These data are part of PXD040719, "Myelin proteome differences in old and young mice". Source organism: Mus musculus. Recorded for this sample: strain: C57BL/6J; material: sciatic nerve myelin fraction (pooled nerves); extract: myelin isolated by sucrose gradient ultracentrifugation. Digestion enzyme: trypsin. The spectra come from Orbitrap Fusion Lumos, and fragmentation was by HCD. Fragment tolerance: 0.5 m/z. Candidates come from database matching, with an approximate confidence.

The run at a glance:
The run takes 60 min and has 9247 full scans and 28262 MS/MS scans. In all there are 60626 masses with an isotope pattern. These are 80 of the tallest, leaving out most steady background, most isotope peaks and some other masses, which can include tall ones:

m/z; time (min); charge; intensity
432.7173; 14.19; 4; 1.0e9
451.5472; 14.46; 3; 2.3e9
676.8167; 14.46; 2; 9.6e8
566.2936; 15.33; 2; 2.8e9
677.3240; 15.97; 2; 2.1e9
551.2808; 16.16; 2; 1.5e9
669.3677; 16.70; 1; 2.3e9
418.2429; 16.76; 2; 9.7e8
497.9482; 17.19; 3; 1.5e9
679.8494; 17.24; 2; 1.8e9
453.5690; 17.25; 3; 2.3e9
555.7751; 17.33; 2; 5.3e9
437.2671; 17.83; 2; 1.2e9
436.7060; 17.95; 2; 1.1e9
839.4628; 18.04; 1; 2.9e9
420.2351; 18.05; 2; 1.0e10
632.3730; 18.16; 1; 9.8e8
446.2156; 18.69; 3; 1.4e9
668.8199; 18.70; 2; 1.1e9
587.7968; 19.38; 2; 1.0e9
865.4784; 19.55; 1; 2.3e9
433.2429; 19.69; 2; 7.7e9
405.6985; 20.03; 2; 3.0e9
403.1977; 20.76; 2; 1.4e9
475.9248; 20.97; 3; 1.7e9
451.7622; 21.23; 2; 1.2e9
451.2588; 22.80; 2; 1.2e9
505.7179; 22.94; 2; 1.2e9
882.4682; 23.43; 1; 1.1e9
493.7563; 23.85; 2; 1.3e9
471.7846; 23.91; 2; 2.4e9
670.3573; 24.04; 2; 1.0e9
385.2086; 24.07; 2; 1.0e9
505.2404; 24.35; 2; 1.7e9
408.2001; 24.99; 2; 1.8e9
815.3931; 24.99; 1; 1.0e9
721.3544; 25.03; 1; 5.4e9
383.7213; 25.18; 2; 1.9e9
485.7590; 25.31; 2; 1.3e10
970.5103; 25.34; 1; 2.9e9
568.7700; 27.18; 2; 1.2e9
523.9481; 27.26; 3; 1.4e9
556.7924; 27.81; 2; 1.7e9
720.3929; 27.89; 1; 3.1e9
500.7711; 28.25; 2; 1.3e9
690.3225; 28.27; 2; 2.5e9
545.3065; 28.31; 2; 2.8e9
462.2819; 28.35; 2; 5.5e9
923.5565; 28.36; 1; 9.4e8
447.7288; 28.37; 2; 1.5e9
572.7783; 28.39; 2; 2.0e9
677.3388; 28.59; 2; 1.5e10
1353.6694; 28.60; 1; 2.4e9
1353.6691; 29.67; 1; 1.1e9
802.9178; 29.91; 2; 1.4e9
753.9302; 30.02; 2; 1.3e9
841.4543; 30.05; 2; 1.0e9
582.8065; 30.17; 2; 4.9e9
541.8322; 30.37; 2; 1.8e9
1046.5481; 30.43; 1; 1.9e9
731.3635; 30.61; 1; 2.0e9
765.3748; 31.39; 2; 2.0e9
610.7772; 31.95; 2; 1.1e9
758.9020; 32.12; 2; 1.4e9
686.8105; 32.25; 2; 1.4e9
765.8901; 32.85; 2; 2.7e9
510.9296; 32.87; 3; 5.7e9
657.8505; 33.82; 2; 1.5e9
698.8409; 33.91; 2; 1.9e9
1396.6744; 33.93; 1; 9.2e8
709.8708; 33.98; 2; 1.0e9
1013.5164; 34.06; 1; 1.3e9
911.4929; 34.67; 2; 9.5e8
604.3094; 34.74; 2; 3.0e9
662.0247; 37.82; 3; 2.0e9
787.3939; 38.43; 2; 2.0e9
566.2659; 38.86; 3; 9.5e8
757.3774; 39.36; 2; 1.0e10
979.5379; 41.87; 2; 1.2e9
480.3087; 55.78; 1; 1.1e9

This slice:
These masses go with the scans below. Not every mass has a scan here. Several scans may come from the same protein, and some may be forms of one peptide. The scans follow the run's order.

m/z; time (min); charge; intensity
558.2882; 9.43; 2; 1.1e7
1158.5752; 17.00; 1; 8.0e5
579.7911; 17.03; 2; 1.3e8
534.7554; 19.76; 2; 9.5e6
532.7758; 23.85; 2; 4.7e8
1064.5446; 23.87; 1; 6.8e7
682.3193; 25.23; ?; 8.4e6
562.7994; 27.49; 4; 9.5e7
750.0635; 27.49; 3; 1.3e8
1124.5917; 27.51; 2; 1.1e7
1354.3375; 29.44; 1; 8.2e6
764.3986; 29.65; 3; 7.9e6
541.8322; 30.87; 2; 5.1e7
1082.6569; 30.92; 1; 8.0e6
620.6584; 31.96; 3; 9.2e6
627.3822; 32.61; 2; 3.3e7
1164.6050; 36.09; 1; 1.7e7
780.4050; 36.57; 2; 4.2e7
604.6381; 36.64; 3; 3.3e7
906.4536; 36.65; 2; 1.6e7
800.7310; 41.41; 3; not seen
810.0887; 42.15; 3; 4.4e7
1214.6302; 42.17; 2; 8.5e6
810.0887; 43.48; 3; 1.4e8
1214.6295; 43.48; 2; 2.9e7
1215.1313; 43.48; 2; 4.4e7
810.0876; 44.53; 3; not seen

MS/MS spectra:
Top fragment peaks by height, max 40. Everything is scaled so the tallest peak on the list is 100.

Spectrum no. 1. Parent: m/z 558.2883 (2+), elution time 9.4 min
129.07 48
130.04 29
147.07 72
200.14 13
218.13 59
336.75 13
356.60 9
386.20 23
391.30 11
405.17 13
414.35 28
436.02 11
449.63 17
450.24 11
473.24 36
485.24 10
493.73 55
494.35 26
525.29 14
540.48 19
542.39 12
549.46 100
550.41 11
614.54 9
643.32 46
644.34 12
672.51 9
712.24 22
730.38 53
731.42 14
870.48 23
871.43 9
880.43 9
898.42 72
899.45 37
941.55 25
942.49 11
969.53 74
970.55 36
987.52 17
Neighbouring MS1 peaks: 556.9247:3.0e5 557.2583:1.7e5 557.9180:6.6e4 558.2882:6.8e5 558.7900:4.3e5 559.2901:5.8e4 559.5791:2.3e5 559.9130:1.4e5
Leading candidate: ELREDSPAAK [99%]
From: Periaxin (Prx, O55103)
Explained peaks: y1-H2O (129.07), y1 (147.07), y2-H2O (200.14), y2 (218.13), y4 (386.20), b7²⁺ (414.35), y5 (473.24), y9²⁺ (493.73), prec-H2O²⁺ (549.46), b5 (643.32), b5 iso1 (644.34), b6-H2O (712.24), b6 (730.38), b6 iso1 (731.42), b8-H2O (880.43), b8 (898.42), b8 iso1 (899.45), b9 (969.53), b9 iso1 (970.55)

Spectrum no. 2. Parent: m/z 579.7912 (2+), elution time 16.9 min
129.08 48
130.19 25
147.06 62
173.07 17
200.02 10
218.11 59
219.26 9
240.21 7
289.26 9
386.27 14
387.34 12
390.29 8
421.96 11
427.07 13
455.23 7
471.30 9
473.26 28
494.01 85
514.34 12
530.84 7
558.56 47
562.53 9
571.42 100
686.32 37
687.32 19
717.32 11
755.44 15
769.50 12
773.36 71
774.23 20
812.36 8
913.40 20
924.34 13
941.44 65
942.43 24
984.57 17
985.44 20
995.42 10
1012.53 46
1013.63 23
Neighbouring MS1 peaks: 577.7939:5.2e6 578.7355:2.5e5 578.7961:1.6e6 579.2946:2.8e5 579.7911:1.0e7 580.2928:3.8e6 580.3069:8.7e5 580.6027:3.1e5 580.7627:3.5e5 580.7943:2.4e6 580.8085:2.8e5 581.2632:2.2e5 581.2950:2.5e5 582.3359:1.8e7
Compared with scan 1, the neutral mass is about 43.01 Da heavier. The peaks in common include that scan's y1, y2, y4, y5 and y9²⁺. Moved by the same mass: scan 1's b5 to 686.32, b6 to 773.36, b8 to 941.44, b9 to 1012.53.
Leading candidate: (+43.01)-ELREDSPAAK [90%]
From: Periaxin (Prx, O55103)
Explained peaks: y1-H2O (129.08), y1 (147.06), b1 (173.07), y2 (218.11), y3 (289.26), y4 (386.27), y5-H2O (455.23), b8²⁺ (471.30), y5 (473.26), y9²⁺ (494.01), b5 (686.32), b5 iso1 (687.32), y7 (717.32), b6-H2O (755.44), b6 (773.36), b6 iso1 (774.23), a8 (913.40), b8-NH3 (924.34), b8 (941.44), b8 iso1 (942.43), b9-NH3 (995.42), b9 (1012.53), b9 iso1 (1013.63)

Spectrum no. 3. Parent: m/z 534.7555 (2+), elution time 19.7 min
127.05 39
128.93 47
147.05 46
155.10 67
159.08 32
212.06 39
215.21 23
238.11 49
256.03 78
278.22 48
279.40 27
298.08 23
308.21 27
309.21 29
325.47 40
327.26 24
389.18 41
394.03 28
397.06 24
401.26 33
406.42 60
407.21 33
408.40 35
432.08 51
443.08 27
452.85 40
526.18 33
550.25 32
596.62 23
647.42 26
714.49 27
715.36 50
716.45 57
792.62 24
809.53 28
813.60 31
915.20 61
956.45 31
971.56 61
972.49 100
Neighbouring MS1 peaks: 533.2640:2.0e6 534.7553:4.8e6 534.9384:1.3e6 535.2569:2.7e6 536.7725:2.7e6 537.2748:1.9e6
Leading candidate: PGTVSGYEMK [99%]
From: Periaxin (Prx, O55103)
Explained peaks: a2 (127.05), y1 (147.05), b2 (155.10), b3-H2O (238.11), b3 (256.03), y2 (278.22), a4 (327.26), prec-H2O²⁺ (526.18), y6 (714.49), y7 (813.60), y9 (971.56)

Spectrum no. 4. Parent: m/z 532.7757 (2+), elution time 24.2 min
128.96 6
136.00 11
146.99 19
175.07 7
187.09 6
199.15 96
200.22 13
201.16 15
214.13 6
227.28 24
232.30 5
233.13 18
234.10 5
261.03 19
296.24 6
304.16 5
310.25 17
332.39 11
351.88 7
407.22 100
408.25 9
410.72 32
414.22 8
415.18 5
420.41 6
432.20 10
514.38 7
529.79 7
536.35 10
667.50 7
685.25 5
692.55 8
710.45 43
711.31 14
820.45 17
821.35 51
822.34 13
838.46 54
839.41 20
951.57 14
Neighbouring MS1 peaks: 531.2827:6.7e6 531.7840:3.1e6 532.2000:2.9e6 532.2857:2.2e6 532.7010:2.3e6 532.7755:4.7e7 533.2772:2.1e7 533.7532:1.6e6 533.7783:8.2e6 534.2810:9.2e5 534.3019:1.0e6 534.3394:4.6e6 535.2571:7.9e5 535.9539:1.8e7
Leading candidate: LLQCAEPYK [99%]
From: Periaxin (Prx, O55103)
Explained peaks: imm. Y (136.00), a2 (199.15), b2 (227.28), y5²⁺ (304.16), y2 (310.25), y3 (407.22), y3 iso1 (408.25), y7-H2O²⁺ (410.72), y4 (536.35), y6 (710.45), y6 iso1 (711.31), y7-H2O (820.45), y7 (838.46), y7 iso1 (839.41), y8 (951.57)

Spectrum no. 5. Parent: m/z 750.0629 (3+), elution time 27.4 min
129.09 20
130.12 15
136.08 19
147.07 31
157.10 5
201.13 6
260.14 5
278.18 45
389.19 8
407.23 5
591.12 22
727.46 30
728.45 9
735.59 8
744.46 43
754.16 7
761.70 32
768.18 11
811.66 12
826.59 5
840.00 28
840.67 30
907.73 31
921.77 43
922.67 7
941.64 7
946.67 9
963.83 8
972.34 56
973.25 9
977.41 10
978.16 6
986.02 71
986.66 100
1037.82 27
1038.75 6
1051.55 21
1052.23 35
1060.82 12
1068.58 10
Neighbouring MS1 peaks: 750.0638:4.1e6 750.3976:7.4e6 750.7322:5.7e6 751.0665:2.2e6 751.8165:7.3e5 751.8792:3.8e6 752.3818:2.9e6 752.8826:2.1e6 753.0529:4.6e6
Leading candidate: RTVPTGDLALRPGTVSGYEMK [99%]
From: Periaxin (Prx, O55103)
Explained peaks: a1 or y1-H2O (129.09), imm. Y (136.08), y1 (147.07), y2-H2O (260.14), y2 (278.18), y3-H2O (389.19), y3 (407.23), b11²⁺ (591.12), b7 (727.46), b7 iso1 (728.45), prec-H2O³⁺ (744.46), y14²⁺ (761.70), b15²⁺ (768.18), b16²⁺ (811.66), b17²⁺ (840.00), b18²⁺ (921.77), y18²⁺ (946.67), b19-H2O²⁺ or b19-NH3²⁺ (977.41), b19²⁺ (986.02), y20-H2O²⁺ (1037.82), b20²⁺ or y10-NH3 (1051.55), y10 (1068.58)

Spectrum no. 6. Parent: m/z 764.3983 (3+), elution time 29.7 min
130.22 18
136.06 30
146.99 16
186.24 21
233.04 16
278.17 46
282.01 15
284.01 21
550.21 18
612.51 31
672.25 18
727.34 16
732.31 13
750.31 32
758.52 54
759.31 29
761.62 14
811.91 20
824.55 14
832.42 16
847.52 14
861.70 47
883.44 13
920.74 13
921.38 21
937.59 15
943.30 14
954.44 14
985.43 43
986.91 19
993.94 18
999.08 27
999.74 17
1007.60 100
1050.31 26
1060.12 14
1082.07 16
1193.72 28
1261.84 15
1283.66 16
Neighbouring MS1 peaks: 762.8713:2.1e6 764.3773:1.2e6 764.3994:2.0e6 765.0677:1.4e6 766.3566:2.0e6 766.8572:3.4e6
Leading candidate: no reliable match

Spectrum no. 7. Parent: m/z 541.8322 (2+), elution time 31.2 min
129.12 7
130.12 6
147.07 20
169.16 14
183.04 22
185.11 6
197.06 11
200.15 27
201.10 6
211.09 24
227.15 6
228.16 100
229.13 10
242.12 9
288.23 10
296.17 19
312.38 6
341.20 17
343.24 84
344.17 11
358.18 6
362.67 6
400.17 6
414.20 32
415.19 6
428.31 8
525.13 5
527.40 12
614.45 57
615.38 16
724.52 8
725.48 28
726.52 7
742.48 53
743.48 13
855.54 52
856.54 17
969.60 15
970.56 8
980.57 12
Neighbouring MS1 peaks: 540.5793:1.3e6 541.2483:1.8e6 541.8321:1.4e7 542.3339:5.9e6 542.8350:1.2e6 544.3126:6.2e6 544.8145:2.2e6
Leading candidate: LNIQSLAPVK [99%]
From: Periaxin (Prx, O55103)
Explained peaks: y1-H2O (129.12), y1 (147.07), a2 (200.15), b2-NH3 (211.09), b2 (228.16), b3 (341.20), y3 (343.24), y7-H2O²⁺ (362.67), y4 (414.20), y4 iso1 (415.19), y8²⁺ (428.31), y5 (527.40), y6 (614.45), y6 iso1 (615.38), y7-H2O (724.52), y7-NH3 (725.48), y7-NH3 iso1 (726.52), y7 (742.48), y7 iso1 (743.48), y8 (855.54), y8 iso1 (856.54), y9 (969.60), y9 iso1 (970.56)

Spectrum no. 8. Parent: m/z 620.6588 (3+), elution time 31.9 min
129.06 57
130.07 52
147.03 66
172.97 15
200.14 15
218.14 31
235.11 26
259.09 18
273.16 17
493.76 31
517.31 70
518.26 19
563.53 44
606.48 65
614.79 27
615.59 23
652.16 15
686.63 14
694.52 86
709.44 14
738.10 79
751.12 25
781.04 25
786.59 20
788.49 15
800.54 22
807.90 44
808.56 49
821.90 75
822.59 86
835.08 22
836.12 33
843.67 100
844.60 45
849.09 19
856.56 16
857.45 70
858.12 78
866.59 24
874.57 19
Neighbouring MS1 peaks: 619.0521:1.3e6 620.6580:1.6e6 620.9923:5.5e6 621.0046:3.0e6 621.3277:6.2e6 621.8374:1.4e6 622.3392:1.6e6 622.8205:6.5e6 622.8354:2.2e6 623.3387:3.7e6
Leading candidate: (+43.01)-EGIFVRELREDSPAAK [40%]
From: Periaxin (Prx, O55103), if the peptide is right
Explained peaks: y1-H2O (129.06), y1 (147.03), b1 (172.97), y2-H2O (200.14), y2 (218.14), y9²⁺ (493.76), y15³⁺ or b9-H2O²⁺ (563.53), prec-H2O³⁺ (614.79), b11²⁺ (694.52), b12²⁺ (738.10), b13²⁺ (786.59), b14²⁺ (821.90), b7-H2O or y8-NH3 (856.56), b15²⁺ (857.45), b7 (874.57)

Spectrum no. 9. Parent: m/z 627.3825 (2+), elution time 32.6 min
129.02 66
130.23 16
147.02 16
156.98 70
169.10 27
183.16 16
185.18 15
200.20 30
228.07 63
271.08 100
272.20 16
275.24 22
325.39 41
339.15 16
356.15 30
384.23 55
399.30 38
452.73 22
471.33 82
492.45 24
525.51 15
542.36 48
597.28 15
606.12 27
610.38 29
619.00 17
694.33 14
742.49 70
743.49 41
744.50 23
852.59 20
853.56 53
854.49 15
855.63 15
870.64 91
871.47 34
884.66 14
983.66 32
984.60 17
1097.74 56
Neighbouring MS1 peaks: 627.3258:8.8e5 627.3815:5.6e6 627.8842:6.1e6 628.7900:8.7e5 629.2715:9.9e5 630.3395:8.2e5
Leading candidate: (+43.01)-LNIQSLAPVKK [90%]
From: Periaxin (Prx, O55103)
Explained peaks: a1 or y1-H2O (129.02), y1 (147.02), b1 (156.98), b2 (271.08), y2 (275.24), a3 (356.15), b3 (384.23), y4 (471.33), y9²⁺ (492.45), y5 (542.36), b6-H2O (694.33), y7 (742.49), y7 iso1 (743.49), y8-H2O (852.59), y8-NH3 (853.56), y8-NH3 iso1 (854.49), y8 (870.64), y8 iso1 (871.47), y9 (983.66), y9 iso1 (984.60), y10 (1097.74)

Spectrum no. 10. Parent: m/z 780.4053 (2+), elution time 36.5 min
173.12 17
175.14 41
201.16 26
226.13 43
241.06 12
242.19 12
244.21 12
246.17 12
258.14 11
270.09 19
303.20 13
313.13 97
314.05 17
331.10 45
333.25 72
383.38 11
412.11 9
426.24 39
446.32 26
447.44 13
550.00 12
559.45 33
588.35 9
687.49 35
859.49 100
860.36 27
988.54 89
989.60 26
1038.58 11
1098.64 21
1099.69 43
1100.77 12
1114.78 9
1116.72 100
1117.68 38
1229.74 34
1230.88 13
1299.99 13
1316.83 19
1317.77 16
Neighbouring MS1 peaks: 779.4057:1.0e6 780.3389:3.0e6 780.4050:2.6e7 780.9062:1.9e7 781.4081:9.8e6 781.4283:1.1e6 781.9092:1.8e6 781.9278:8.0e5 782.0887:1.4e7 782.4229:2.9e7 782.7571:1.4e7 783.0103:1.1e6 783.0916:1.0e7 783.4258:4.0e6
Leading candidate: (+43.01)-SLSLQEGDQLLSAR [85%]
From: Periaxin (Prx, O55103)
Explained peaks: y1 (175.14), b2-H2O (226.13), b2 (244.21), y2 (246.17), a3 (303.20), b3-H2O (313.13), b3 (331.10), y3 (333.25), b4-H2O (426.24), y4 (446.32), y10-H2O²⁺ (550.00), y5 (559.45), y6 (687.49), y8 (859.49), y8 iso1 (860.36), y9 (988.54), y9 iso1 (989.60), y10-H2O (1098.64), y10 (1116.72), y10 iso1 (1117.68), y11 (1229.74), y11 iso1 (1230.88), y12 (1316.83), y12 iso1 (1317.77)

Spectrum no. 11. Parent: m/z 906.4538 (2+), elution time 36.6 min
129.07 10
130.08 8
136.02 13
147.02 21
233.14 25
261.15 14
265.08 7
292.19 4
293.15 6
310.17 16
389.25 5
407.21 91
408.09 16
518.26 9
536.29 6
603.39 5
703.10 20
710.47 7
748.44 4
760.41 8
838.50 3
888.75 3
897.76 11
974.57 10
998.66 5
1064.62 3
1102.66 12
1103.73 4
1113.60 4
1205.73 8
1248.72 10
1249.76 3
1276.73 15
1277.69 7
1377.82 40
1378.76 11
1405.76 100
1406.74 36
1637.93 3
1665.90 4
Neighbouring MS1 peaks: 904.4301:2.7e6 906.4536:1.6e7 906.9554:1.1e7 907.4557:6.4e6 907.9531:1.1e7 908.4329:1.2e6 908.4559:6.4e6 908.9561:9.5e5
Relative to scan 4, the neutral mass is about 747.36 Da heavier. Shared peaks include that scan's y2, y3, y4, y6 and y7. Shifted by that mass: that scan's b2 to 974.57 (b8 here).
Leading candidate: YEDALRLLQCAEPYK [99%]
From: Periaxin (Prx, O55103)
Explained peaks: y1-H2O (129.07), y1 (147.02), a2 (265.08), y2-H2O (292.19), y2 (310.17), y3-H2O (389.25), y3 (407.21), y4-H2O (518.26), y4 (536.29), b10²⁺ (603.39), y12²⁺ (703.10), y6 (710.47), b6 (748.44), y13²⁺ (760.41), y7 (838.50), prec-H2O²⁺ (897.76), b8 (974.57), y9 (1064.62), b9 (1102.66), b9 iso1 (1103.73), b10 (1205.73), a11 (1248.72), b11 (1276.73), b11 iso1 (1277.69), a12 (1377.82), b12 (1405.76), b12 iso1 (1406.74), a14 (1637.93), b14 (1665.90)

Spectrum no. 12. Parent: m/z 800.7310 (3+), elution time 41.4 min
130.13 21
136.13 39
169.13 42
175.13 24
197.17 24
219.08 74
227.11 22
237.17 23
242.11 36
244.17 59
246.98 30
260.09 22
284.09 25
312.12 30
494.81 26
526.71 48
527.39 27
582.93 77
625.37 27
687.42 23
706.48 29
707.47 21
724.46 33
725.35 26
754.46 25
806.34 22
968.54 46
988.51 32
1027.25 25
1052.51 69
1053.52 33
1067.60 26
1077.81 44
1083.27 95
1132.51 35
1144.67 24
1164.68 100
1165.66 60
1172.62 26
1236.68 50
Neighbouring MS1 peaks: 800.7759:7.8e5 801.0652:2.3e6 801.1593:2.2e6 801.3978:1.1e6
Leading candidate: M(+15.99)VTGALGTPADLAPVDVEFSFPK + a sodium ion in place of a proton (+21.982 Da) (site open) [35%]
From: Periaxin (Prx, O55103), if the peptide is right
Explained peaks: y1-NH3 (130.13), a2 (219.08), y2-NH3 (227.11), y2 (244.17), b11²⁺ (526.71), y10²⁺ (582.93), y5 (625.37), y6 (754.46), y8 (968.54), y20²⁺ (1027.25), b11 (1052.51), b11 iso1 (1053.52), y9 (1067.60), y21²⁺ (1077.81), y10 (1164.68), y10 iso1 (1165.66), b13 (1236.68)

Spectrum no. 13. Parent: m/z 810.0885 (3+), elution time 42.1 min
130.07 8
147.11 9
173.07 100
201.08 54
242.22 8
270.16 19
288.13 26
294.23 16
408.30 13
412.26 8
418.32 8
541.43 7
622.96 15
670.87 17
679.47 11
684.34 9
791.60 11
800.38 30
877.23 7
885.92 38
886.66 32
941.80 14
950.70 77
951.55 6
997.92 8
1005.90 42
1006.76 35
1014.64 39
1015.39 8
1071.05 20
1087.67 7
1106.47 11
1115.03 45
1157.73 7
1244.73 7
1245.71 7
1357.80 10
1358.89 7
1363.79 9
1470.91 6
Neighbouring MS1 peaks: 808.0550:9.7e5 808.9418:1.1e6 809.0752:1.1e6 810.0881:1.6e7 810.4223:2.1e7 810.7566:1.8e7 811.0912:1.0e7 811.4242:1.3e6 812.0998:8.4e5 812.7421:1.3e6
Leading candidate: SLSLQEGDQLLSARVFFENFK [99%]
From: Periaxin (Prx, O55103)
Explained peaks: y1-NH3 (130.07), y1 (147.11), a2 (173.07), b2 (201.08), b3-H2O (270.16), b3 (288.13), y2 (294.23), y3 (408.30), y10²⁺ (622.96), y11²⁺ (679.47), y5 (684.34), y13²⁺ (800.38), y15²⁺ (885.92), y16-H2O²⁺ or y16-NH3²⁺ (941.80), y16²⁺ (950.70), y17²⁺ (1014.64), y18²⁺ (1071.05), y19²⁺ (1115.03), y9 (1157.73), y10 (1244.73), y11 (1357.80), y11 iso1 (1358.89), y12 (1470.91)

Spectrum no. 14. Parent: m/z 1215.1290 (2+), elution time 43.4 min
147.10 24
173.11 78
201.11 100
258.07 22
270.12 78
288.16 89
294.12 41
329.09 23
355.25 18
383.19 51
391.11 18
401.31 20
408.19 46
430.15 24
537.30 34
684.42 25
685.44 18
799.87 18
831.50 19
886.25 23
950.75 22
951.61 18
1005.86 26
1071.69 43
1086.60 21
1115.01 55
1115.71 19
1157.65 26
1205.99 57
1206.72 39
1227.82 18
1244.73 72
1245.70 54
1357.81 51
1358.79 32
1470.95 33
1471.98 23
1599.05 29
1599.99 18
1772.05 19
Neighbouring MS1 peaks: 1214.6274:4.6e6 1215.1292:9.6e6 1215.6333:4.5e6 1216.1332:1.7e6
Leading candidate: SLSLQEGDQLLSARVFFENFK with an M+1 precursor [95%]
From: Periaxin (Prx, O55103)
Explained peaks: y1 (147.10), a2 (173.11), b2 (201.11), b3-H2O (270.12), b3 (288.16), y2 (294.12), b4-H2O (383.19), y3-NH3 (391.11), b4 (401.31), y3 (408.19), y4 (537.30), y5 (684.42), y13²⁺ or b15²⁺ (799.87), y6 (831.50), y15²⁺ (886.25), y16²⁺ (950.75), b10 (1071.69), y8 (1086.60), y19²⁺ (1115.01), y9 (1157.65), prec-H2O²⁺ (1205.99), y10 (1244.73), y10 iso1 (1245.70), y11 (1357.81), y11 iso1 (1358.79), y12 (1470.95), y12 iso1 (1471.98), y13 (1599.05), y13 iso1 (1599.99)

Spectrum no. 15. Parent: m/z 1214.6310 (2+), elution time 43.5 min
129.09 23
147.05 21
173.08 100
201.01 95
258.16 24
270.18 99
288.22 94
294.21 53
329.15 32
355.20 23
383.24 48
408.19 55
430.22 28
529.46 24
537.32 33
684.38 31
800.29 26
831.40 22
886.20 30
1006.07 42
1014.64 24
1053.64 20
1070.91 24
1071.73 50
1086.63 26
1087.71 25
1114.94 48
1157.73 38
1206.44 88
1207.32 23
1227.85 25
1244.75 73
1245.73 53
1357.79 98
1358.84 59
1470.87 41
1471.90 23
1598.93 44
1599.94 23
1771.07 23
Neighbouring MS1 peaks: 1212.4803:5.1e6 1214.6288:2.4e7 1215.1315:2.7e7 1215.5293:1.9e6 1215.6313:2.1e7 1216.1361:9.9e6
Same neutral mass as scan 13, in a different charge state. Shared peaks include that scan's y9, y10, y11, y12, y13²⁺, y15²⁺, y17²⁺ and y19²⁺.
Leading candidate: SLSLQEGDQLLSARVFFENFK [99%]
From: Periaxin (Prx, O55103)
Explained peaks: y1-H2O (129.09), y1 (147.05), a2 (173.08), b2 (201.01), b3-H2O (270.18), b3 (288.22), y2 (294.21), b4-H2O (383.24), y3 (408.19), b5 (529.46), y4 (537.32), y5 (684.38), y13²⁺ (800.29), y6 (831.40), y15²⁺ (886.20), y17²⁺ (1014.64), b10-H2O (1053.64), y8 (1086.63), y19²⁺ (1114.94), y9 (1157.73), y10 (1244.75), y10 iso1 (1245.73), y11 (1357.79), y11 iso1 (1358.84), y12 (1470.87), y12 iso1 (1471.90), y13 (1598.93), y13 iso1 (1599.94), y15 (1771.07)

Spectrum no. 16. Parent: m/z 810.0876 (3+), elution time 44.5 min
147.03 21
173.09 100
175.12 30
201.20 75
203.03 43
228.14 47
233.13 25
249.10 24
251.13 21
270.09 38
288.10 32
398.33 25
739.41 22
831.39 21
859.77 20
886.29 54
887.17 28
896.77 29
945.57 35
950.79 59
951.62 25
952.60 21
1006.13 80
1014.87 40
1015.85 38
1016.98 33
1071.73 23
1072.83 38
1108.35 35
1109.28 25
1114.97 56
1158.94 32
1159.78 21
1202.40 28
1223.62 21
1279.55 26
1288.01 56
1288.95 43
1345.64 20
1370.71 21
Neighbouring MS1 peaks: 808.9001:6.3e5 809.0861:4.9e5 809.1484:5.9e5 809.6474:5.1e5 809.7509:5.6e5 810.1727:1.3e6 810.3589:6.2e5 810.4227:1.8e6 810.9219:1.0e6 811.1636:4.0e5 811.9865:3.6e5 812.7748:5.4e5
Same precursor as scan 13, but 2 min later. Shared peaks include scan 13's b2, b3, y1, y15²⁺, y16²⁺, y17²⁺ and y19²⁺.
Leading candidate: SLSLQEGDQLLSARVFFENFK [90%]
From: Periaxin (Prx, O55103)
Explained peaks: y1 (147.03), a2 (173.09), b2 (201.20), b3-H2O (270.09), b3 (288.10), y6 (831.39), y15²⁺ (886.29), y16²⁺ (950.79), y17²⁺ (1014.87), y19²⁺ (1114.97)

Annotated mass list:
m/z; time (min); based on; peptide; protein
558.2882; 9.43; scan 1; ELREDSPAAK; Prx
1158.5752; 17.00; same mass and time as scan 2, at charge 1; (+43.01)-ELREDSPAAK; Prx
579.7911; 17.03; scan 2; (+43.01)-ELREDSPAAK; Prx
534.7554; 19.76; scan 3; PGTVSGYEMK; Prx
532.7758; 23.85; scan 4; LLQCAEPYK; Prx
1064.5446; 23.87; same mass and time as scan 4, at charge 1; LLQCAEPYK; Prx
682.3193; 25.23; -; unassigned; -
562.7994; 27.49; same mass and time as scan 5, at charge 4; RTVPTGDLALRPGTVSGYEMK; Prx
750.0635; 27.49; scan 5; RTVPTGDLALRPGTVSGYEMK; Prx
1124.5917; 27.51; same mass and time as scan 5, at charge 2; RTVPTGDLALRPGTVSGYEMK; Prx
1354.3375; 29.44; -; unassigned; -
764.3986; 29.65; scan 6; unassigned; -
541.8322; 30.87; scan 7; LNIQSLAPVK; Prx
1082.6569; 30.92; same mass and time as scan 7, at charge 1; LNIQSLAPVK; Prx
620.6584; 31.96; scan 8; (+43.01)-EGIFVRELREDSPAAK (only a guess); Prx, if the peptide is right
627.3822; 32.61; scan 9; (+43.01)-LNIQSLAPVKK; Prx
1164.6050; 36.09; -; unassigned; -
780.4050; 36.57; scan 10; (+43.01)-SLSLQEGDQLLSAR; Prx
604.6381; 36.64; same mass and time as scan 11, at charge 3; YEDALRLLQCAEPYK; Prx
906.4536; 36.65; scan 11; YEDALRLLQCAEPYK; Prx
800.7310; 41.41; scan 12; M(+15.99)VTGALGTPADLAPVDVEFSFPK + a sodium ion in place of a proton (+21.982 Da) (site open) (only a guess); Prx, if the peptide is right
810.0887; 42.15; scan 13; SLSLQEGDQLLSARVFFENFK; Prx
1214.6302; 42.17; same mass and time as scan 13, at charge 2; SLSLQEGDQLLSARVFFENFK; Prx
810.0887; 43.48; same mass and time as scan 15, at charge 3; SLSLQEGDQLLSARVFFENFK; Prx
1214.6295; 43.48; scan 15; SLSLQEGDQLLSARVFFENFK; Prx
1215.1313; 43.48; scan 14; SLSLQEGDQLLSARVFFENFK with an M+1 precursor; Prx
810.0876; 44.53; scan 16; SLSLQEGDQLLSARVFFENFK; Prx

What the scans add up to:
- Scans 1, 2, 3, 4, 5, 7, 9, 10, 11, 13, 14, 15 and 16: 9 peptides of Periaxin (Prx, O55103). These scans cover residues 46-91, 98-118 and 127-137 of its 1391 residues. Scans 8 and 12 may belong here too.